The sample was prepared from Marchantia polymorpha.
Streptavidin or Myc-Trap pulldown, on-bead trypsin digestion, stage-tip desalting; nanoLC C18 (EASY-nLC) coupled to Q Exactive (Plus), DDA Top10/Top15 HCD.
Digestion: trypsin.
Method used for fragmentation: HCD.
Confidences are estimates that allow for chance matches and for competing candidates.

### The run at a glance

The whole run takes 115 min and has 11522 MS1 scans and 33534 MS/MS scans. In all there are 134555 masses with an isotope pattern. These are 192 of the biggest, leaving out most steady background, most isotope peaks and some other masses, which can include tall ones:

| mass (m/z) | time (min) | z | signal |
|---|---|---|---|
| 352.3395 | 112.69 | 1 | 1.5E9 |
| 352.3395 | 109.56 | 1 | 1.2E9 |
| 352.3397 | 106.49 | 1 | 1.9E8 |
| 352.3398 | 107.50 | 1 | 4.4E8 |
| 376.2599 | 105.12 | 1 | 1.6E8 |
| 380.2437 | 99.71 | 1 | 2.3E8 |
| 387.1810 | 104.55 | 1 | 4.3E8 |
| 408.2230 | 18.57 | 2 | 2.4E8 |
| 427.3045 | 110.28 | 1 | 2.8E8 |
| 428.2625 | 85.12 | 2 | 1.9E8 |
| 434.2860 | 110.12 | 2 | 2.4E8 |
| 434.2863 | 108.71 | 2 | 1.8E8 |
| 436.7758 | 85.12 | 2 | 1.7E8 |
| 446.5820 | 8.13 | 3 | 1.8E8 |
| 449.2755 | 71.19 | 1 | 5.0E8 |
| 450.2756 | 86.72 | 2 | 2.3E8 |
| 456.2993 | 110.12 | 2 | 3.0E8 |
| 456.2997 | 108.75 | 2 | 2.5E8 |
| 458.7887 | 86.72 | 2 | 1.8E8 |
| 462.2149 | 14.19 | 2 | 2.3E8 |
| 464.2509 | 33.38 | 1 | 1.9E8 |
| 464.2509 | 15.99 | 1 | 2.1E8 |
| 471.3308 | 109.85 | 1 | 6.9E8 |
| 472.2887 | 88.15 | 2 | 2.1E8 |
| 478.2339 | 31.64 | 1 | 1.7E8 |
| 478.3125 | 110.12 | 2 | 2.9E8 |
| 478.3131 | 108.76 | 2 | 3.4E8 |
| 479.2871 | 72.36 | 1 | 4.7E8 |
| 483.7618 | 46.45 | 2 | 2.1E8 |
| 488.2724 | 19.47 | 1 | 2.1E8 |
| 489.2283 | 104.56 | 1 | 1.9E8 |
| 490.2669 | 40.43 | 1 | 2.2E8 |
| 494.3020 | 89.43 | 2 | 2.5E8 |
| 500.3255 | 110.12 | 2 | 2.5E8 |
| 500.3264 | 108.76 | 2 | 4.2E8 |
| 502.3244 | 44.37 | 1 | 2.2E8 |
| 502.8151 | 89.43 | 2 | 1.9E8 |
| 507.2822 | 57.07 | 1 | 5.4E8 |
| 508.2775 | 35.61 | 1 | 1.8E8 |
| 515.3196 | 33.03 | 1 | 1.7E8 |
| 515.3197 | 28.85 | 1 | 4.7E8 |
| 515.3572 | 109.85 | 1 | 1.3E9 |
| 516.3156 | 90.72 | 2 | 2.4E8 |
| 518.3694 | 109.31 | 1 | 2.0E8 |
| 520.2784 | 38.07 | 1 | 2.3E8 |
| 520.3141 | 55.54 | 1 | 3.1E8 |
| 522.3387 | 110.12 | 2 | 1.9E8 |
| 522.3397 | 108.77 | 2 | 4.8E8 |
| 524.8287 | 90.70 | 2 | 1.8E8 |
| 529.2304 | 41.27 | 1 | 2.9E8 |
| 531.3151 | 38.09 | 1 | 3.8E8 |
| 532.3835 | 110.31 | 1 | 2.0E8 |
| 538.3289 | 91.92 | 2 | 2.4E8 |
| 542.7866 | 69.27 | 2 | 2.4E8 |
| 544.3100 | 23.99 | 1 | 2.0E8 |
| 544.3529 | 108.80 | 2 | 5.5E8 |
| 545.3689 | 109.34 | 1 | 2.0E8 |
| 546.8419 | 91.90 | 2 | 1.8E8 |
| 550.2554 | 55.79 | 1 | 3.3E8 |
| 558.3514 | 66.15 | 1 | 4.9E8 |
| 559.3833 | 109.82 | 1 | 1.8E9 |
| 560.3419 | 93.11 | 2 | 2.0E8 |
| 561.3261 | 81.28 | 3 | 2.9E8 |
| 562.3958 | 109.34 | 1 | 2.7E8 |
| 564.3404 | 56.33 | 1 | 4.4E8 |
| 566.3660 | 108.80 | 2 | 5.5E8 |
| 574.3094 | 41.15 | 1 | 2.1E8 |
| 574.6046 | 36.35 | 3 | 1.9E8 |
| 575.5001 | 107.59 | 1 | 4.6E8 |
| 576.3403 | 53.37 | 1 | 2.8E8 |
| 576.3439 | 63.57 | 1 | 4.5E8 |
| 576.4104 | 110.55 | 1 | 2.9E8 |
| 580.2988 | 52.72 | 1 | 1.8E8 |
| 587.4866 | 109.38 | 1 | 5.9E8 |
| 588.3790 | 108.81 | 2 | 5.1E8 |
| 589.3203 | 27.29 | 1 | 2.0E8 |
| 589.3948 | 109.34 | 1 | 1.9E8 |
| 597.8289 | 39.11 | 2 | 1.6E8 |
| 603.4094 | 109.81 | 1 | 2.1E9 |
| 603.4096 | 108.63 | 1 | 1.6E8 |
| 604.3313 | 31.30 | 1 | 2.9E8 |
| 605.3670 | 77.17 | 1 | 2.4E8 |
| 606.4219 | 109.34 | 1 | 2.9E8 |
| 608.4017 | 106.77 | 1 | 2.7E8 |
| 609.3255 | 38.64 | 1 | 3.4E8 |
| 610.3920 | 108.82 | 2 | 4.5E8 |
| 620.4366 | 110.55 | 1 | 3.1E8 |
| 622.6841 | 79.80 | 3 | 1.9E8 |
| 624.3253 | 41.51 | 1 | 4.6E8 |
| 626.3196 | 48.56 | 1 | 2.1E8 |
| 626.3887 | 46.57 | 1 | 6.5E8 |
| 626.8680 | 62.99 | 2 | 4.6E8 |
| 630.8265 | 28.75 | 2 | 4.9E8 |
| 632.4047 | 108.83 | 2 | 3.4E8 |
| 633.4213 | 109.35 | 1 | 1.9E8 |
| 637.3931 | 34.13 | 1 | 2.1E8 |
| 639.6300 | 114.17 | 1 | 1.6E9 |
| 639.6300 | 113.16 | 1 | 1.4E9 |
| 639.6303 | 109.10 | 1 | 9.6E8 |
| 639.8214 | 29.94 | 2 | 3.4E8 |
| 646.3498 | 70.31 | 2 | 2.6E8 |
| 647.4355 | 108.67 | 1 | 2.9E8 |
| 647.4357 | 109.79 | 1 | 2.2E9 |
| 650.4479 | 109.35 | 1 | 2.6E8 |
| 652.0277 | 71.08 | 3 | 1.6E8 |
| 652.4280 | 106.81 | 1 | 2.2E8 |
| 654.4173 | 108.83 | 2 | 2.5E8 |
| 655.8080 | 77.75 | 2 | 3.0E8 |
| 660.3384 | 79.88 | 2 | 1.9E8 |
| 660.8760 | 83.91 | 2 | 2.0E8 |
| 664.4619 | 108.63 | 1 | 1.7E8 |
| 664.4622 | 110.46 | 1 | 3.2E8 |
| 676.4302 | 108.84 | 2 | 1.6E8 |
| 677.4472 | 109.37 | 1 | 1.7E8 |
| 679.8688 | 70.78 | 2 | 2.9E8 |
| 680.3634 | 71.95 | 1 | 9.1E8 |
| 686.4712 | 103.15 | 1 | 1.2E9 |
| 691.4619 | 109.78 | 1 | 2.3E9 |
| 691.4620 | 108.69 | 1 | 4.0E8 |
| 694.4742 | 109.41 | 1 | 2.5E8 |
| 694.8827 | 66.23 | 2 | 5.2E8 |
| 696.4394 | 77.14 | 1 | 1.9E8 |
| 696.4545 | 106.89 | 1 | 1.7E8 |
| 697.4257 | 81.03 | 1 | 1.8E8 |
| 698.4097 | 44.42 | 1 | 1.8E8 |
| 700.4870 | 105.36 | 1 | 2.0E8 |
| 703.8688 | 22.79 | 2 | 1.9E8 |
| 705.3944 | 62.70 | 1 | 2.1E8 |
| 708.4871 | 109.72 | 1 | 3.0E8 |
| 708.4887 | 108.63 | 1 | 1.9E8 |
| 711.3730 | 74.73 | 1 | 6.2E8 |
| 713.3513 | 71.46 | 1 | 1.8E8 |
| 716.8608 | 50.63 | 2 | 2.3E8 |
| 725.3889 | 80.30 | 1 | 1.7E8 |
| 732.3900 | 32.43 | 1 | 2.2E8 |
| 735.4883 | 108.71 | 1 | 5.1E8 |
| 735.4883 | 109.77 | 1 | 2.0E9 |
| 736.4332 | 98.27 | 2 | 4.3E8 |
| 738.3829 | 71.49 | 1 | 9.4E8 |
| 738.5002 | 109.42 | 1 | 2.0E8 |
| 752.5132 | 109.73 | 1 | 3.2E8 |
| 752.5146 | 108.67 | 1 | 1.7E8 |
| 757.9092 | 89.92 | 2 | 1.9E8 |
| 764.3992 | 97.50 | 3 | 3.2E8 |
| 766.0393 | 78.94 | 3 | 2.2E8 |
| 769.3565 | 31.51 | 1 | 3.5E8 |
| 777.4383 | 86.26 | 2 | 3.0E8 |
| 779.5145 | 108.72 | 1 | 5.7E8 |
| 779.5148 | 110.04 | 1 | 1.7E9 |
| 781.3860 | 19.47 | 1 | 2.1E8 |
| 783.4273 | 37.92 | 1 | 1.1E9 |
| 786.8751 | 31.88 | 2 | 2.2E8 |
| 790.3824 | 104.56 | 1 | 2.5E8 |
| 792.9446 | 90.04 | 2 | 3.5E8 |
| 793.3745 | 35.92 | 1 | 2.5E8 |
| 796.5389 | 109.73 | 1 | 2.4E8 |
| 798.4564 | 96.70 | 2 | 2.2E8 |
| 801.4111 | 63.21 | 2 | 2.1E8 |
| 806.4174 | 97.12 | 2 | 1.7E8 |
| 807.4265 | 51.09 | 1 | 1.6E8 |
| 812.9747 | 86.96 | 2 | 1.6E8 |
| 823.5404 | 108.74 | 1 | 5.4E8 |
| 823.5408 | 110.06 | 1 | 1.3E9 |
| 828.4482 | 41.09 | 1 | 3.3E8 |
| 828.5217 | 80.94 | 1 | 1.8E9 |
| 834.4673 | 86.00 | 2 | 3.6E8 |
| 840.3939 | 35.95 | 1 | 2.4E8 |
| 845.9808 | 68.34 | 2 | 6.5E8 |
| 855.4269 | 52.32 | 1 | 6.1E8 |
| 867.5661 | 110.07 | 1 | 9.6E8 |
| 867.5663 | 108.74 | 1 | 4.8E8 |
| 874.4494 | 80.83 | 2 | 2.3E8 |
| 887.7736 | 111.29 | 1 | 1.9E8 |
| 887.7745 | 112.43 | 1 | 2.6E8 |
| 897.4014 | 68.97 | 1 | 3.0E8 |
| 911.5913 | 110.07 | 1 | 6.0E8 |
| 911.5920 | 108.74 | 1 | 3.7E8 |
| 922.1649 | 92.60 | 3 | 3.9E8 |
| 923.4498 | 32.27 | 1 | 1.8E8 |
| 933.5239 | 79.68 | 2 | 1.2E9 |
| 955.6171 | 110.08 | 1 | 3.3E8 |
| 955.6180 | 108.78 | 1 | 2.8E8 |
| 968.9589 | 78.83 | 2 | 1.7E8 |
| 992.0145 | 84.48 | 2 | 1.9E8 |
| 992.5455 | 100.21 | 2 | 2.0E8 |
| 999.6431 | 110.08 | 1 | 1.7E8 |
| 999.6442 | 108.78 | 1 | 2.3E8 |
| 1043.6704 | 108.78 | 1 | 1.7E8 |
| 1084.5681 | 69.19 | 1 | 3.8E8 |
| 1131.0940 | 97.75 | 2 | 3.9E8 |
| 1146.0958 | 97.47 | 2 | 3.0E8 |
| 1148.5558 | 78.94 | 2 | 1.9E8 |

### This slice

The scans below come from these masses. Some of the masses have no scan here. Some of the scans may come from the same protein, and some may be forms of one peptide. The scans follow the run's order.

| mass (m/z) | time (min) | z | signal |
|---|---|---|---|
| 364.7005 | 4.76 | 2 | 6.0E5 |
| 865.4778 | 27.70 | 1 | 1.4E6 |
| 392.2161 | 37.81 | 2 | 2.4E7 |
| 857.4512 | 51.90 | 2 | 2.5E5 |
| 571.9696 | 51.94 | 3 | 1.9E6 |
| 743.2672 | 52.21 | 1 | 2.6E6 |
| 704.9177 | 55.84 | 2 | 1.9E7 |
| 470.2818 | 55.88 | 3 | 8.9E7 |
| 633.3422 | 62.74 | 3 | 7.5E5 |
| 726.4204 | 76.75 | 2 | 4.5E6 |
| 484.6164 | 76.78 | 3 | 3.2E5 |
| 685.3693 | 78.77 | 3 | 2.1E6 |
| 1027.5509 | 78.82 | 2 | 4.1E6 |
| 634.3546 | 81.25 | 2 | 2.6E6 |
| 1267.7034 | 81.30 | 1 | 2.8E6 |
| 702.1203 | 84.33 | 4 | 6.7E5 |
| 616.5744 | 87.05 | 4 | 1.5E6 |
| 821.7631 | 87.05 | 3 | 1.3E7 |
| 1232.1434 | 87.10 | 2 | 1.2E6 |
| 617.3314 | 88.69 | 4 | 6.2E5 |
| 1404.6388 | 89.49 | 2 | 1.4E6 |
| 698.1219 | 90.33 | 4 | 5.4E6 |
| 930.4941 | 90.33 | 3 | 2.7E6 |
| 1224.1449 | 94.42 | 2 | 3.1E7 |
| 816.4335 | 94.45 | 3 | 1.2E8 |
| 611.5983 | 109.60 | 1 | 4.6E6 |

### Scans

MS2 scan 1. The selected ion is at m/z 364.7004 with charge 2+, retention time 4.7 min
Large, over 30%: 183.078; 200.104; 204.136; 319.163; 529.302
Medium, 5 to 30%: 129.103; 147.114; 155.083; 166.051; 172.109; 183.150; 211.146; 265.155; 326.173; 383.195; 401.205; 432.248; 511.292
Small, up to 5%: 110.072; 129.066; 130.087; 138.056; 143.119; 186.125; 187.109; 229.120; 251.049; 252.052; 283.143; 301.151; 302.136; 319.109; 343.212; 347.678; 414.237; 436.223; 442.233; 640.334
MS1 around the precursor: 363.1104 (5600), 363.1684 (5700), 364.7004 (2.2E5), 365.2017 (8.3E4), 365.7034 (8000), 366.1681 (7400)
Explained peaks: 147.11 (y1), 204.14 (y2), 319.16 (y3), 432.25 (y4), 529.30 (y5), 265.16 (y5++), 200.10 (b2), 129.10 (y1-H2O), 130.09 (y1-NH3), 186.13 (y2-H2O), 187.11 (y2-NH3), 301.15 (y3-H2O), 302.14 (y3-NH3), 414.24 (y4-H2O), 511.29 (y5-H2O), 640.33 (y6-NH3), 183.08 (b2-NH3), 172.11 (a2), 183.15 (int(PI-CO)), 211.15 (int(PI)), 229.12 (int(ID)), 326.17 (int(PID)), 383.20 (int(PIDG))
Call: AQPIDGK
Match confidence: 0.99
Source protein: ATP synthase subunit alpha, chloroplastic (atpA, P06283)

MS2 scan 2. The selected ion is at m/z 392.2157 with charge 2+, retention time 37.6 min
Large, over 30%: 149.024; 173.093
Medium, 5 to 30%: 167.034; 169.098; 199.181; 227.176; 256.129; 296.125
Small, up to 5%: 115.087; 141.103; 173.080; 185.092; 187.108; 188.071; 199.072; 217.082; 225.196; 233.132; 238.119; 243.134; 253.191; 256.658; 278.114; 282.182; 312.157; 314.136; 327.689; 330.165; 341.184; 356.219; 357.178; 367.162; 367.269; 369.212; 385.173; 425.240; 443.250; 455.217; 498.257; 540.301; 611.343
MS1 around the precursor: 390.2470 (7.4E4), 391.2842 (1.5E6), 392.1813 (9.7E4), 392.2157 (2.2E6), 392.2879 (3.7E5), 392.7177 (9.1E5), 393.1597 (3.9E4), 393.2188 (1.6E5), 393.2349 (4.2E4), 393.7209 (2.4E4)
Explained peaks: 173.09 (y2), 341.18 (y4), 227.18 (b2), 356.22 (b3), 443.25 (b4), 540.30 (b5), 611.34 (b6), 425.24 (b4-H2O), 199.18 (a2), 141.10 (int(PA-CO)), 169.10 (int(PA)), 185.09 (int(SP)), 199.07 (int(ES-H2O)), 217.08 (int(ES)), 238.12 (int(SPA-H2O)), 243.13 (int(IE)), 256.13 (int(SPA)), 296.13 (int(ESP-H2O)), 312.16 (int(IES-H2O)), 314.14 (int(ESP)), 330.17 (int(IES)), 385.17 (int(ESPA))
Call: LIESPAPG
Match confidence: 0.95
Source protein: ATP synthase subunit alpha, chloroplastic (atpA, P06283)

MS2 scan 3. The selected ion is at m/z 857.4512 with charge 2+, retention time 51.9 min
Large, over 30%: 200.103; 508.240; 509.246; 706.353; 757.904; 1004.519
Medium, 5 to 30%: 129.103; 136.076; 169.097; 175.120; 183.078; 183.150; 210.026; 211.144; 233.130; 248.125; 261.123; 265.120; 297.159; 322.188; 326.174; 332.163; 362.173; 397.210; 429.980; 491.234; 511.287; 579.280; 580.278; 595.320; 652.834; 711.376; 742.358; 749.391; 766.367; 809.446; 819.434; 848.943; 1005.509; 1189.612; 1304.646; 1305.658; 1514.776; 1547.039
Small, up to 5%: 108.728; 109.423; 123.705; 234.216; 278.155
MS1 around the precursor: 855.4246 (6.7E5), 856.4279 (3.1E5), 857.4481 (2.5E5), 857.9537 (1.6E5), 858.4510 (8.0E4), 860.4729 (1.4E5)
Explained peaks: 175.12 (y1), 322.19 (y2), 706.35 (y6), 819.43 (y7), 1004.52 (y9), 595.32 (y11++), 652.83 (y12++), 757.90 (y14++), 200.10 (b2), 297.16 (b3), 183.08 (b2-NH3), 508.24 (b5-NH3), 749.39 (b8-H2O), 848.94 (prec-NH3++), 169.10 (int(PA)), 183.15 (int(PI-CO)), 211.14 (int(PI)), 326.17 (int(PID)), 511.29 (int(PIDGK))
Call: AQPIDGKGQIPASEFR
Match confidence: 0.99
Source protein: ATP synthase subunit alpha, chloroplastic (atpA, P06283)

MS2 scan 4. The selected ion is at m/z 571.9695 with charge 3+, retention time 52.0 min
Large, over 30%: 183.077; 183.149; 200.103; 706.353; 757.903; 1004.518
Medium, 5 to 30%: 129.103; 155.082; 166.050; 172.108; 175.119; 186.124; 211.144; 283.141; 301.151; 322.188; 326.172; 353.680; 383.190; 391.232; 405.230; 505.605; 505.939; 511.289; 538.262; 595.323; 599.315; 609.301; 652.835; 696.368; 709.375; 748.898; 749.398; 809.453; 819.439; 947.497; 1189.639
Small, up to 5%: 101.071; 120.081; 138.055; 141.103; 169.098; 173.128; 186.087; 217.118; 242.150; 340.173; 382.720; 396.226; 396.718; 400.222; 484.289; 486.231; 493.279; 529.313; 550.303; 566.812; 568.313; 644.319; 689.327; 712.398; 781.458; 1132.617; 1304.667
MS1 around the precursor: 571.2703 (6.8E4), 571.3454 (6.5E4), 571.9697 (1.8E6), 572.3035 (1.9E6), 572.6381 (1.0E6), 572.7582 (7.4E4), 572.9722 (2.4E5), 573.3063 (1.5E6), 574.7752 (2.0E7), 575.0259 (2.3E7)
The same neutral mass as scan 3, in a different charge state and at about the same time. The peaks in common include scan 3's y1, y2, y6, y7, y9, y11++, y12++ and y14++.
Explained peaks: 175.12 (y1), 322.19 (y2), 538.26 (y4), 609.30 (y5), 706.35 (y6), 353.68 (y6++), 819.44 (y7), 947.50 (y8), 1004.52 (y9), 1132.62 (y10), 566.81 (y10++), 1189.64 (y11), 595.32 (y11++), 1304.67 (y12), 652.84 (y12++), 709.38 (y13++), 757.90 (y14++), 505.61 (y14+++), 200.10 (b2), 689.33 (y6-NH3), 644.32 (y12-NH3++), 748.90 (y14-H2O++), 183.08 (b2-NH3), 749.40 (b8-H2O), 172.11 (a2), 141.10 (int(PA-CO)), 169.10 (int(PA)), 183.15 (int(PI-CO)), 186.09 (int(GQ)), 186.12 (int(GK)), 211.14 (int(PI)), 242.15 (int(QI)), 301.15 (int(DGK)), 326.17 (int(PID)), 383.19 (int(PIDG)), 396.23 (int(GQIP)), 511.29 (int(PIDGK)), 568.31 (int(PIDGKG)), 101.07 (imm. Q), 120.08 (imm. F), 505.94 (y14+++ isotope)
Call: AQPIDGKGQIPASEFR
Match confidence: 0.99
Source protein: ATP synthase subunit alpha, chloroplastic (atpA, P06283)

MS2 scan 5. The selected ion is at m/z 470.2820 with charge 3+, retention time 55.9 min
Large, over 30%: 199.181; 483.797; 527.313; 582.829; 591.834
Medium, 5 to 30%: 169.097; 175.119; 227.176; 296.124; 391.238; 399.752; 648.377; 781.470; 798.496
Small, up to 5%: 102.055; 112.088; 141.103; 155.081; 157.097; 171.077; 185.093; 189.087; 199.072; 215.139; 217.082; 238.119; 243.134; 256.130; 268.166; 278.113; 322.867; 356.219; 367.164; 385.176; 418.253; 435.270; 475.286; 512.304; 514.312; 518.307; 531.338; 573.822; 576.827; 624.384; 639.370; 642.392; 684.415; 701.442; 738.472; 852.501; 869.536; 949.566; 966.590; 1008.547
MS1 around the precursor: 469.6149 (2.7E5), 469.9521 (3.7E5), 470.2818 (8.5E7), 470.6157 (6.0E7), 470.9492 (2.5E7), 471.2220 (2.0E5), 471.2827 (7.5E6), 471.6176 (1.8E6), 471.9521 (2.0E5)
Against scan 2, this peptide measures about 625.41 Da heavier. The peaks in common include scan 2's b2 and b3. Moved by the same mass: scan 2's y2 to 798.50 (y7 here), y4 to 966.59 (y9 here).
Explained peaks: 175.12 (y1), 418.25 (y3), 531.34 (y4), 701.44 (y6), 798.50 (y7), 399.75 (y7++), 869.54 (y8), 435.27 (y8++), 966.59 (y9), 483.80 (y9++), 527.31 (y10++), 591.83 (y11++), 648.38 (y12++), 227.18 (b2), 356.22 (b3), 514.31 (y4-NH3), 684.42 (y6-NH3), 781.47 (y7-NH3), 391.24 (y7-NH3++), 852.50 (y8-NH3), 949.57 (y9-NH3), 475.29 (y9-NH3++), 518.31 (y10-H2O++), 582.83 (y11-H2O++), 639.37 (y12-H2O++), 199.18 (a2), 141.10 (int(PA-CO)), 155.08 (int(PG)), 157.10 (int(SP-CO)), 169.10 (int(PA)), 185.09 (int(SP)), 189.09 (int(ES-CO)), 199.07 (int(ES-H2O)), 215.14 (int(IE-CO)), 217.08 (int(ES)), 238.12 (int(SPA-H2O)), 243.13 (int(IE)), 256.13 (int(SPA)), 268.17 (int(PGI)), 624.38 (int(PGIISR)), 102.06 (imm. E), 112.09 (imm. R-NH3)
Call: LIESPAPGIISRR
Match confidence: 0.99
Source protein: ATP synthase subunit alpha, chloroplastic (atpA, P06283)

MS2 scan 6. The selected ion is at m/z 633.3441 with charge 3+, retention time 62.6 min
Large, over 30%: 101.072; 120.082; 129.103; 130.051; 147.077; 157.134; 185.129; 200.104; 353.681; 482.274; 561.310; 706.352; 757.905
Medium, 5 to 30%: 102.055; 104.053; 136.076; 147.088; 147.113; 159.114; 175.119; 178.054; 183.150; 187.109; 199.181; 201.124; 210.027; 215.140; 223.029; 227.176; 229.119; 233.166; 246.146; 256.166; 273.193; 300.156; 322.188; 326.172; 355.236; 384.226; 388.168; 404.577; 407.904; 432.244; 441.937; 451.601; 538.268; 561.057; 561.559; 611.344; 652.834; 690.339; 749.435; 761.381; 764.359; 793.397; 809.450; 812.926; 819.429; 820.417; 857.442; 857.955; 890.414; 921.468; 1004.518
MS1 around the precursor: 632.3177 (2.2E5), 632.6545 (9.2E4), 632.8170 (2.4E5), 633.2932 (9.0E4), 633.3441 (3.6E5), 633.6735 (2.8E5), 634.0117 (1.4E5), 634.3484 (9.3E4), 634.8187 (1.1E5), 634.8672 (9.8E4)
Against scan 3, the neutral mass is about 184.12 Da heavier. The peaks in common include that scan's y1, y2, y6, y9, y12++ and y14++. Moved by the same mass: that scan's b2 to 384.23 (b4 here).
Explained peaks: 175.12 (y1), 322.19 (y2), 538.27 (y4), 706.35 (y6), 353.68 (y6++), 1004.52 (y9), 652.83 (y12++), 757.91 (y14++), 185.13 (b2), 256.17 (b3), 384.23 (b4), 812.93 (y15-H2O++), 157.13 (a2), 326.17 (int(PID)), 101.07 (imm. Q), 102.06 (imm. E), 120.08 (imm. F)
Call: ALAQPIDGKGQIPASEFR
Match confidence: 0.99
Source protein: ATP synthase subunit alpha, chloroplastic (atpA, P06283)

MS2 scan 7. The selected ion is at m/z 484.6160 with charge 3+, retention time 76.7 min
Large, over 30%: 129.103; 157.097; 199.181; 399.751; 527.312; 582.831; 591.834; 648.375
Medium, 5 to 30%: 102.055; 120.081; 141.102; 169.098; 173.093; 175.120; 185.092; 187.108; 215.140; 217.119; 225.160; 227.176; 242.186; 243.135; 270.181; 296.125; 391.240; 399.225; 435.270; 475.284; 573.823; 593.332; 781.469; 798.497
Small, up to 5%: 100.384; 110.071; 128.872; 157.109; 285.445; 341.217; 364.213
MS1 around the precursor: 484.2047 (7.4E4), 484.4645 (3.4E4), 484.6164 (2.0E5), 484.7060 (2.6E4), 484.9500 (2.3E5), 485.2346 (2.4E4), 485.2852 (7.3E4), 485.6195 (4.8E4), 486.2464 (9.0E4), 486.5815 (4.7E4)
Relative to scan 5, this peptide measures about 43.00 Da heavier. Shared peaks include that scan's y1, y7, y7++, y8++, y10++, y11++ and y12++. Moved by the same mass: that scan's b2 to 270.18, b3 to 399.23.
Explained peaks: 175.12 (y1), 798.50 (y7), 399.75 (y7++), 435.27 (y8++), 527.31 (y10++), 591.83 (y11++), 648.38 (y12++), 157.10 (b1), 270.18 (b2), 399.23 (b3), 157.11 (y1-H2O), 781.47 (y7-NH3), 391.24 (y7-NH3++), 475.28 (y9-NH3++), 582.83 (y11-H2O++), 129.10 (a1), 242.19 (a2), 141.10 (int(PA-CO)), 169.10 (int(PA)), 185.09 (int(SP)), 199.18 (int(II-CO)), 215.14 (int(IE-CO)), 227.18 (int(II)), 243.14 (int(IE)), 102.06 (imm. E)
Call: (carb)-LIESPAPGIISRR
Match confidence: 0.85
Next best: something else (0.15)
Source protein: ATP synthase subunit alpha, chloroplastic (atpA, P06283)

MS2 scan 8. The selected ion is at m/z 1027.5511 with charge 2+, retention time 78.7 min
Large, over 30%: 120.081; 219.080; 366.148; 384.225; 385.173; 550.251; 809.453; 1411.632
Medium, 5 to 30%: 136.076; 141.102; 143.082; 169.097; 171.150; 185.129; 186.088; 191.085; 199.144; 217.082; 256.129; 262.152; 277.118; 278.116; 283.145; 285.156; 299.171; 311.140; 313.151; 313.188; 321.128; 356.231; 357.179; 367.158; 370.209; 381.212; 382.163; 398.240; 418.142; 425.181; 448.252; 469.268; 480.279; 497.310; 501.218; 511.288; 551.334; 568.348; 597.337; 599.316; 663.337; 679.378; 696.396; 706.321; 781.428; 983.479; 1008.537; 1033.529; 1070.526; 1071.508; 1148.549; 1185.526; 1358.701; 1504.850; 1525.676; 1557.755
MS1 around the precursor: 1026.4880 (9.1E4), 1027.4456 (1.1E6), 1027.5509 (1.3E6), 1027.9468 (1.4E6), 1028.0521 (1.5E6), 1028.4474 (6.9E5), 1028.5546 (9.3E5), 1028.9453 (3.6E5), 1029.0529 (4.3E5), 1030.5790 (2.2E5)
Explained peaks: 382.16 (y3), 550.25 (y5), 663.34 (y6), 1033.53 (y10), 1148.55 (y11), 1358.70 (y13), 199.14 (b2), 313.19 (b3), 384.23 (b4), 497.31 (b5), 568.35 (b6), 696.40 (b7), 1504.85 (b15), 277.12 (y2-H2O), 480.28 (b5-NH3), 679.38 (b7-NH3), 171.15 (a2), 356.23 (a4), 256.13 (int(PAS)), 285.16 (int(VNA)), 299.17 (int(NAL)), 370.21 (int(NALA)), 385.17 (int(PASE)), 398.24 (int(VNAL)), 511.29 (int(PIDGK)), 120.08 (imm. F)
Call: VVNALAQPIDGKGQIPASEF
Match confidence: 0.99
Source protein: ATP synthase subunit alpha, chloroplastic (atpA, P06283)

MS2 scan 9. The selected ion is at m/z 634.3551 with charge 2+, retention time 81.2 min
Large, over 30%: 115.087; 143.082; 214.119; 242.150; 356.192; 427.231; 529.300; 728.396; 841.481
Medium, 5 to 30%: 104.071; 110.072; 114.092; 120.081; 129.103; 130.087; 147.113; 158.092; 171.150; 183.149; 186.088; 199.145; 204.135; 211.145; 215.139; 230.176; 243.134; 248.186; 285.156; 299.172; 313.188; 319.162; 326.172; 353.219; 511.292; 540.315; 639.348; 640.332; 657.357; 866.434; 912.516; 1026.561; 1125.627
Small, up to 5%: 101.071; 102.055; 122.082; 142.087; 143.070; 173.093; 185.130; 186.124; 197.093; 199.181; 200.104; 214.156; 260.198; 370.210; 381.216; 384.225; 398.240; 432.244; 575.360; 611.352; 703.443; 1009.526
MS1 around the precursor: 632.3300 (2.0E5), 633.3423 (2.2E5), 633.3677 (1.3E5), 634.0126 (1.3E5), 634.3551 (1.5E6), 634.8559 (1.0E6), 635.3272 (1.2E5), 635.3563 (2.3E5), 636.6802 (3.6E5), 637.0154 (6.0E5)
Against scan 1, this peptide measures about 539.31 Da heavier. Recurring here: scan 1's y1, y2, y3, y4 and y5.
Explained peaks: 147.11 (y1), 204.14 (y2), 319.16 (y3), 432.24 (y4), 529.30 (y5), 657.36 (y6), 728.40 (y7), 841.48 (y8), 912.52 (y9), 1026.56 (y10), 1125.63 (y11), 143.08 (b1), 242.15 (b2), 356.19 (b3), 427.23 (b4), 540.32 (b5), 611.35 (b6), 129.10 (y1-H2O), 130.09 (y1-NH3), 186.12 (y2-H2O), 511.29 (y5-H2O), 639.35 (y6-H2O), 640.33 (y6-NH3), 1009.53 (y10-NH3), 115.09 (a1), 214.16 (a2), 158.09 (int(NA-CO)), 183.15 (int(PI-CO)), 185.13 (int(AL)), 186.09 (int(NA)), 200.10 (int(AQ)), 211.15 (int(PI)), 214.12 (int(VN)), 285.16 (int(VNA)), 299.17 (int(NAL)), 313.19 (int(LAQ)), 326.17 (int(PID)), 370.21 (int(NALA)), 384.23 (int(ALAQ)), 398.24 (int(VNAL)), 101.07 (imm. Q)
Call: (carb)-VVNALAQPIDGK
Match confidence: 0.90
Source protein: ATP synthase subunit alpha, chloroplastic (atpA, P06283)

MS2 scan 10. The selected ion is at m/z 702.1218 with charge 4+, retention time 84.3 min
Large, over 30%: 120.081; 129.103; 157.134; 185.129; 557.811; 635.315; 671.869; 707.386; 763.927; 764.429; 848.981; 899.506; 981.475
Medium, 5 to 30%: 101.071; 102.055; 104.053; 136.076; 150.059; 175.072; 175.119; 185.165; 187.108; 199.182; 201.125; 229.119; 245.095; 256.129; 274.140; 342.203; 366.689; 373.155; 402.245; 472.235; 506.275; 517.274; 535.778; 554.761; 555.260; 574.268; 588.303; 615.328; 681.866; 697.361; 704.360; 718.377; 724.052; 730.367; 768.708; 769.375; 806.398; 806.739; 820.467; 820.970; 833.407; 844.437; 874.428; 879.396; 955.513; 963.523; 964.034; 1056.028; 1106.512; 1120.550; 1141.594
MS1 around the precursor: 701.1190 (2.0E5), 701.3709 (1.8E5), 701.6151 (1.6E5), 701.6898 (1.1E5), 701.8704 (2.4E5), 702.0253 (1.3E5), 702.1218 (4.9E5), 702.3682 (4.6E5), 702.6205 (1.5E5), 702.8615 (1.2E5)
Explained peaks: 175.12 (y1), 557.81 (y10++), 615.33 (y11++), 671.87 (y12++), 707.39 (y13++), 763.93 (y14++), 820.47 (y15++), 848.98 (y16++), 899.51 (y17++), 963.52 (y18++), 724.05 (y20+++), 506.28 (b4), 635.32 (b5), 366.69 (b6++), 879.40 (b7), 554.76 (b9++), 1141.59 (y21-NH3++), 574.27 (b10-H2O++), 697.36 (prec-H2O++++), 157.13 (int(IA-CO)), 185.13 (int(IA)), 187.11 (int(SV)), 201.13 (int(ID-CO)), 229.12 (int(ID)), 245.10 (int(PM(ox))), 373.16 (int(PM(ox)Q)), 101.07 (imm. Q), 102.06 (imm. E), 104.05 (imm. M), 136.08 (imm. Y), 555.26 (b9++ isotope), 764.43 (y14++ isotope), 820.97 (y15++ isotope)
Call: RSVYEPM(ox)QTGLIAIDSMIPIGRGQR at M+1
Match confidence: 0.99
Source protein: ATP synthase subunit alpha, chloroplastic (atpA, P06283)

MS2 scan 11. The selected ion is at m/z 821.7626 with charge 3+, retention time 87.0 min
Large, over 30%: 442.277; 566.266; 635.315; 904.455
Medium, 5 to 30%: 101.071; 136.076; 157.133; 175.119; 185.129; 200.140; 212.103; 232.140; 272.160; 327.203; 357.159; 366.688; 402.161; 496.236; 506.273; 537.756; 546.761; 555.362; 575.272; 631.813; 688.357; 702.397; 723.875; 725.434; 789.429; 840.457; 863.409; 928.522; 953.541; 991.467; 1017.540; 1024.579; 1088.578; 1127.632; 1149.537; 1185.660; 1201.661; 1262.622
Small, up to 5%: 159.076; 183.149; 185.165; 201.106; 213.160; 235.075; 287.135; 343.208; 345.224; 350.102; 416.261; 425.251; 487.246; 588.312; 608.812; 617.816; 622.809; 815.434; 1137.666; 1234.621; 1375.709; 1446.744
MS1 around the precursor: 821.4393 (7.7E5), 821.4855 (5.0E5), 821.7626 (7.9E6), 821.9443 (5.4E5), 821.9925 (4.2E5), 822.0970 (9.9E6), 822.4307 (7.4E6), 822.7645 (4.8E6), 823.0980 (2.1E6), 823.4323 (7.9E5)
Explained peaks: 175.12 (y1), 232.14 (y2), 345.22 (y3), 442.28 (y4), 555.36 (y5), 702.40 (y6), 789.43 (y7), 904.46 (y8), 1017.54 (y9), 1088.58 (y10), 1201.66 (y11), 343.21 (b3), 506.27 (b4), 635.32 (b5), 366.69 (b6++), 863.41 (b7), 991.47 (b8), 496.24 (b8++), 546.76 (b9++), 1149.54 (b10), 575.27 (b10++), 1262.62 (b11), 631.81 (b11++), 1375.71 (b12), 688.36 (b12++), 1446.74 (b13), 723.88 (b13++), 425.25 (y4-NH3), 725.43 (y7-CH4SO), 840.46 (y8-CH4SO), 953.54 (y9-CH4SO), 1024.58 (y10-CH4SO), 1137.67 (y11-CH4SO), 537.76 (b9-H2O++), 566.27 (b10-H2O++), 622.81 (b11-H2O++), 1234.62 (a11), 157.13 (int(IA-CO)), 159.08 (int(TG)), 185.13 (int(IA)), 235.08 (int(SM(ox))), 272.16 (int(TGL)), 287.14 (int(QTG)), 350.10 (int(DSM(ox))), 357.16 (int(PMQ)), 101.07 (imm. Q), 136.08 (imm. Y)
Call: RSVYEPMQTGLIAIDSM(ox)IPIGR
Match confidence: 0.99
Source protein: ATP synthase subunit alpha, chloroplastic (atpA, P06283)

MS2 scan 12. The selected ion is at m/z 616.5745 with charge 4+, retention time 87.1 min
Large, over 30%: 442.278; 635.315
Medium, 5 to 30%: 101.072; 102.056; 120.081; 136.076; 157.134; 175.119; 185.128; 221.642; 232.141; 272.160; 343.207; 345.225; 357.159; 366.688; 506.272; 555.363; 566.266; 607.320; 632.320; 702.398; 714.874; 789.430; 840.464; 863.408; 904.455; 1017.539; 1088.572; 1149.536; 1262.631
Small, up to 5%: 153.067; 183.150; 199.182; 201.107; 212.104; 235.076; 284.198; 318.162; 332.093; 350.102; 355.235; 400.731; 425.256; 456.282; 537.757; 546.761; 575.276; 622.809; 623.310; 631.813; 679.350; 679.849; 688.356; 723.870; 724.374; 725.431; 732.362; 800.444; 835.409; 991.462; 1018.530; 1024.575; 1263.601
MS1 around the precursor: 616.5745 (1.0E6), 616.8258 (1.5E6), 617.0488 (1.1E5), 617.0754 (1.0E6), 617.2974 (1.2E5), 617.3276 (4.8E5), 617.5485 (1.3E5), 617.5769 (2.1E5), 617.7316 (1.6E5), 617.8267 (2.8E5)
The same neutral mass as scan 11, in a different charge state and at about the same time. The peaks in common include that scan's y3, y4, y5, y6, y7, y8, y9 and y10.
Explained peaks: 175.12 (y1), 232.14 (y2), 345.23 (y3), 442.28 (y4), 221.64 (y4++), 555.36 (y5), 702.40 (y6), 789.43 (y7), 904.46 (y8), 1017.54 (y9), 1088.57 (y10), 343.21 (b3), 506.27 (b4), 635.32 (b5), 318.16 (b5++), 732.36 (b6), 366.69 (b6++), 863.41 (b7), 991.46 (b8), 546.76 (b9++), 1149.54 (b10), 575.28 (b10++), 1262.63 (b11), 631.81 (b11++), 688.36 (b12++), 723.87 (b13++), 725.43 (y7-CH4SO), 840.46 (y8-CH4SO), 1024.58 (y10-CH4SO), 537.76 (b9-H2O++), 566.27 (b10-H2O++), 622.81 (b11-H2O++), 679.35 (b12-H2O++), 679.85 (b12-NH3++), 714.87 (b13-H2O++), 607.32 (a5), 835.41 (a7), 157.13 (int(IA-CO)), 185.13 (int(IA)), 235.08 (int(SM(ox))), 272.16 (int(TGL)), 284.20 (int(GLI)), 332.09 (int(DSM(ox)-H2O)), 350.10 (int(DSM(ox))), 355.24 (int(GLIA)), 357.16 (int(PMQ)), 101.07 (imm. Q), 102.06 (imm. E), 136.08 (imm. Y), 623.31 (b11-H2O++ isotope), 632.32 (b11++ isotope), 724.37 (b13++ isotope)
Call: RSVYEPMQTGLIAIDSM(ox)IPIGR
Match confidence: 0.99
Source protein: ATP synthase subunit alpha, chloroplastic (atpA, P06283)

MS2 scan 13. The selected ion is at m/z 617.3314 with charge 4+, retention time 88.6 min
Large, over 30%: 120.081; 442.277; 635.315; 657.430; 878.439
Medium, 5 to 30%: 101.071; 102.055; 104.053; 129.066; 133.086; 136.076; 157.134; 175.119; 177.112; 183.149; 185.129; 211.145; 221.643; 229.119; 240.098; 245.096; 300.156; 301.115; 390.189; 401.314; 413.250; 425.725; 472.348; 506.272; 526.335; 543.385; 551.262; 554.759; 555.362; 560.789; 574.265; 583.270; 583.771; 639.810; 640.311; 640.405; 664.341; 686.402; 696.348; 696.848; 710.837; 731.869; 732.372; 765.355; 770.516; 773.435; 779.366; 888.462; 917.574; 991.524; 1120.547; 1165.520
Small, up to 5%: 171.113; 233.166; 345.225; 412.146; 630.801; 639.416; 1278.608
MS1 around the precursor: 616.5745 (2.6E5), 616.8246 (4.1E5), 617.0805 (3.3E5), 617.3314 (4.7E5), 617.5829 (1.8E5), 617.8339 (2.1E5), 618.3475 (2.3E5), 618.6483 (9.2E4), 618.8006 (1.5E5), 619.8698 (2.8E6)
Explained peaks: 175.12 (y1), 345.23 (y3), 442.28 (y4), 221.64 (y4++), 555.36 (y5), 686.40 (y6), 773.44 (y7), 888.46 (y8), 506.27 (b4), 635.32 (b5), 732.37 (b6), 554.76 (b9++), 1165.52 (b10), 583.27 (b10++), 1278.61 (b11), 639.81 (b11++), 696.35 (b12++), 731.87 (b13++), 574.27 (b10-H2O++), 630.80 (b11-H2O++), 300.16 (int(AID)), 101.07 (imm. Q), 102.06 (imm. E), 104.05 (imm. M), 136.08 (imm. Y), 583.77 (b10++ isotope), 640.31 (b11++ isotope), 696.85 (b12++ isotope)
Call: RSVYEPM(ox)QTGLIAIDSMIPIGR at M+3
Match confidence: 0.90
Source protein: ATP synthase subunit alpha, chloroplastic (atpA, P06283)

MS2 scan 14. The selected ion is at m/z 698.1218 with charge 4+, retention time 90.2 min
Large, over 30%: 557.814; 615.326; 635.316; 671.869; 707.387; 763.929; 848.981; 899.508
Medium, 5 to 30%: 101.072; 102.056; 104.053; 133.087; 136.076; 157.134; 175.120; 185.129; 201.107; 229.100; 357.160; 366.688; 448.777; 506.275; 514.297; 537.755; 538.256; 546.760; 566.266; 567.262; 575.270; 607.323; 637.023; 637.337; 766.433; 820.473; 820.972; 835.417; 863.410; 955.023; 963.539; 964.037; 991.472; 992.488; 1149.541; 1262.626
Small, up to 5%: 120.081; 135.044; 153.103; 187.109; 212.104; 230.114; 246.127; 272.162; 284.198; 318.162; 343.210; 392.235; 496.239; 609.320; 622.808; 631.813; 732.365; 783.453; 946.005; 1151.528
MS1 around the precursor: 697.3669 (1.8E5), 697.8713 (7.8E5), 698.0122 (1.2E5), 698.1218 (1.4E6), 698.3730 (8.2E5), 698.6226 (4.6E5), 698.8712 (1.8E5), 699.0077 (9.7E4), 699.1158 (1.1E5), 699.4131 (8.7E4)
Explained peaks: 175.12 (y1), 783.45 (y7), 392.24 (y7++), 448.78 (y8++), 514.30 (y9++), 557.81 (y10++), 615.33 (y11++), 671.87 (y12++), 707.39 (y13++), 763.93 (y14++), 820.47 (y15++), 848.98 (y16++), 899.51 (y17++), 963.54 (y18++), 343.21 (b3), 506.28 (b4), 635.32 (b5), 318.16 (b5++), 732.37 (b6), 366.69 (b6++), 863.41 (b7), 991.47 (b8), 496.24 (b8++), 546.76 (b9++), 1149.54 (b10), 575.27 (b10++), 1262.63 (b11), 631.81 (b11++), 766.43 (y7-NH3), 955.02 (y18-NH3++), 537.76 (b9-H2O++), 566.27 (b10-H2O++), 622.81 (b11-H2O++), 607.32 (a5), 835.42 (a7), 157.13 (int(IA-CO)), 185.13 (int(IA)), 187.11 (int(SV)), 201.11 (int(PM-CO)), 212.10 (int(QT-H2O)), 229.10 (int(PM)), 230.11 (int(QT)), 272.16 (int(TGL)), 284.20 (int(GLI)), 357.16 (int(PMQ)), 101.07 (imm. Q), 102.06 (imm. E), 104.05 (imm. M), 136.08 (imm. Y), 538.26 (b9-H2O++ isotope), 820.97 (y15++ isotope), 964.04 (y18++ isotope)
Call: RSVYEPMQTGLIAIDSMIPIGRGQR at M+1
Match confidence: 0.99
Source protein: ATP synthase subunit alpha, chloroplastic (atpA, P06283)

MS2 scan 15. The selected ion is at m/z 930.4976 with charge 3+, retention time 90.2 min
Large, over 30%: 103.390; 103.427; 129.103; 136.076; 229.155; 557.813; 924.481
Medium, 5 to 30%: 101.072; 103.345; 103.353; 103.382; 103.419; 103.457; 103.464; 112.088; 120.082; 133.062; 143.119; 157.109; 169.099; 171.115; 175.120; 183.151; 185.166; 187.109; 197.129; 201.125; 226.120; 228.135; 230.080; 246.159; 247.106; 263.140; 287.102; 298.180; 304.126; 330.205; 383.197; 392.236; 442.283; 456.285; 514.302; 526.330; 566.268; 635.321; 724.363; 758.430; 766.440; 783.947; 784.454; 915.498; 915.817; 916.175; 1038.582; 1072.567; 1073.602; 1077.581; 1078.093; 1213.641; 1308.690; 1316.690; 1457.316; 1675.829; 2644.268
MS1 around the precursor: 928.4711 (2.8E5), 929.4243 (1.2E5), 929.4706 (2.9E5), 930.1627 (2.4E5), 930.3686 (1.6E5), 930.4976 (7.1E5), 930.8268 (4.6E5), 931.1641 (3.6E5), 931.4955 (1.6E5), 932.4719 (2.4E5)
Explained peaks: 175.12 (y1), 392.24 (y7++), 514.30 (y9++), 557.81 (y10++), 1077.58 (y20++), 1316.69 (y24++), 635.32 (b5), 157.11 (y1-H2O), 766.44 (y7-NH3), 566.27 (b10-H2O++), 924.48 (prec-NH3+++), 101.07 (imm. Q), 112.09 (imm. R-NH3), 136.08 (imm. Y)
Call: RSVYEPMQTGLIAIDSMIPIGRGQR at M+1
Match confidence: 0.90
Source protein: ATP synthase subunit alpha, chloroplastic (atpA, P06283)

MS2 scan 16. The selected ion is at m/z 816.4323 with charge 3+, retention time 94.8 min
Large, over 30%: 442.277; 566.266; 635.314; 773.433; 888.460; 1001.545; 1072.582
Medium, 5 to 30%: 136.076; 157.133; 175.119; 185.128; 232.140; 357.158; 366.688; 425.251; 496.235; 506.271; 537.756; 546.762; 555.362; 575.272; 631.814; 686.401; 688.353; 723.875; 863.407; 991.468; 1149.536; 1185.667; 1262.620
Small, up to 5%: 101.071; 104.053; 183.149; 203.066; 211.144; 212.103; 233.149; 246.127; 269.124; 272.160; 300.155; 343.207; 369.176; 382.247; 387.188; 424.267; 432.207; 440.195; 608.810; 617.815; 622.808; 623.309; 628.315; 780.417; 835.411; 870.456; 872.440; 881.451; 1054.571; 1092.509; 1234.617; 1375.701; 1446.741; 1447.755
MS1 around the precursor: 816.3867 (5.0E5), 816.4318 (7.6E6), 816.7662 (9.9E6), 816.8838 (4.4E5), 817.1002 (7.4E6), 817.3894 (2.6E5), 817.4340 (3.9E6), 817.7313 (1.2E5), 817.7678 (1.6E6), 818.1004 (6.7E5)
Against scan 11, this peptide measures about 15.99 Da lighter. Shared peaks include that scan's b12, b12++, b13, b13++, y1, y2, y4 and y5. Shifted by that mass: scan 11's y6 to 686.40, y7 to 773.43, y8 to 888.46, y9 to 1001.55, y10 to 1072.58.
Explained peaks: 175.12 (y1), 232.14 (y2), 442.28 (y4), 555.36 (y5), 686.40 (y6), 773.43 (y7), 888.46 (y8), 1001.55 (y9), 1072.58 (y10), 1185.67 (y11), 343.21 (b3), 506.27 (b4), 635.31 (b5), 366.69 (b6++), 863.41 (b7), 432.21 (b7++), 991.47 (b8), 496.24 (b8++), 1092.51 (b9), 546.76 (b9++), 1149.54 (b10), 575.27 (b10++), 1262.62 (b11), 631.81 (b11++), 1375.70 (b12), 688.35 (b12++), 1446.74 (b13), 723.88 (b13++), 780.42 (b14++), 881.45 (b16++), 424.27 (y4-H2O), 425.25 (y4-NH3), 870.46 (y8-H2O), 1054.57 (y10-H2O), 537.76 (b9-H2O++), 566.27 (b10-H2O++), 622.81 (b11-H2O++), 872.44 (b16-H2O++), 835.41 (a7), 1234.62 (a11), 157.13 (int(IA-CO)), 183.15 (int(IP-CO)), 185.13 (int(IA)), 203.07 (int(DS)), 211.14 (int(IP)), 272.16 (int(TGL)), 300.16 (int(AID)), 357.16 (int(PMQ)), 387.19 (int(AIDS)), 628.32 (int(PMQTGL)), 101.07 (imm. Q), 104.05 (imm. M), 136.08 (imm. Y), 623.31 (b11-H2O++ isotope), 1447.76 (b13 isotope)
Call: RSVYEPMQTGLIAIDSMIPIGR
Match confidence: 0.99
Source protein: ATP synthase subunit alpha, chloroplastic (atpA, P06283)

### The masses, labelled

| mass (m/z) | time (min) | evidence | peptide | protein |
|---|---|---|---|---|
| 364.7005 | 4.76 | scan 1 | AQPIDGK | atpA |
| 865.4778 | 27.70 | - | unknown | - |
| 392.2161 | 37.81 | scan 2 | LIESPAPG | atpA |
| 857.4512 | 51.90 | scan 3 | AQPIDGKGQIPASEFR | atpA |
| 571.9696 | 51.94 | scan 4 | AQPIDGKGQIPASEFR | atpA |
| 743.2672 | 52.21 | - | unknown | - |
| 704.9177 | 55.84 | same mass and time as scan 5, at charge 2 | LIESPAPGIISRR | atpA |
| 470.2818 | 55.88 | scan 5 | LIESPAPGIISRR | atpA |
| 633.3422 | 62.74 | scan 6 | ALAQPIDGKGQIPASEFR | atpA |
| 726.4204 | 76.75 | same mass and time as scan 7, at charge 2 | (carb)-LIESPAPGIISRR | atpA |
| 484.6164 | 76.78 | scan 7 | (carb)-LIESPAPGIISRR | atpA |
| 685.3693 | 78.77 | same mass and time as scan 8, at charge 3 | VVNALAQPIDGKGQIPASEF | atpA |
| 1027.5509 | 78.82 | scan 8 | VVNALAQPIDGKGQIPASEF | atpA |
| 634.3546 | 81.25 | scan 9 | (carb)-VVNALAQPIDGK | atpA |
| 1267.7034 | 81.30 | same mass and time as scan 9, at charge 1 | (carb)-VVNALAQPIDGK | atpA |
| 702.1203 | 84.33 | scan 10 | RSVYEPM(ox)QTGLIAIDSMIPIGRGQR at M+1 | atpA |
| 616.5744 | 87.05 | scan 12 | RSVYEPMQTGLIAIDSM(ox)IPIGR | atpA |
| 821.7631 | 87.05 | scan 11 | RSVYEPMQTGLIAIDSM(ox)IPIGR | atpA |
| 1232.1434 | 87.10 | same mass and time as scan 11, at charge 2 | RSVYEPMQTGLIAIDSM(ox)IPIGR | atpA |
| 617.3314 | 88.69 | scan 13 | RSVYEPM(ox)QTGLIAIDSMIPIGR at M+3 | atpA |
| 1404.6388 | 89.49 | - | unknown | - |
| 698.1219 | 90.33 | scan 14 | RSVYEPMQTGLIAIDSMIPIGRGQR at M+1 | atpA |
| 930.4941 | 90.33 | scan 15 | RSVYEPMQTGLIAIDSMIPIGRGQR at M+1 | atpA |
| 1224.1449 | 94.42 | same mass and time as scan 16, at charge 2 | RSVYEPMQTGLIAIDSMIPIGR | atpA |
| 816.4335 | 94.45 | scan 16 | RSVYEPMQTGLIAIDSMIPIGR | atpA |
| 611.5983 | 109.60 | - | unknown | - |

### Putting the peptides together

- Scans 1, 2, 3, 4, 5, 6, 7, 8, 9, 10, 11, 12, 13, 14, 15 and 16: 9 peptides of ATP synthase subunit alpha, chloroplastic (atpA, P06283). These scans cover residues 108-165 of its 507 residues.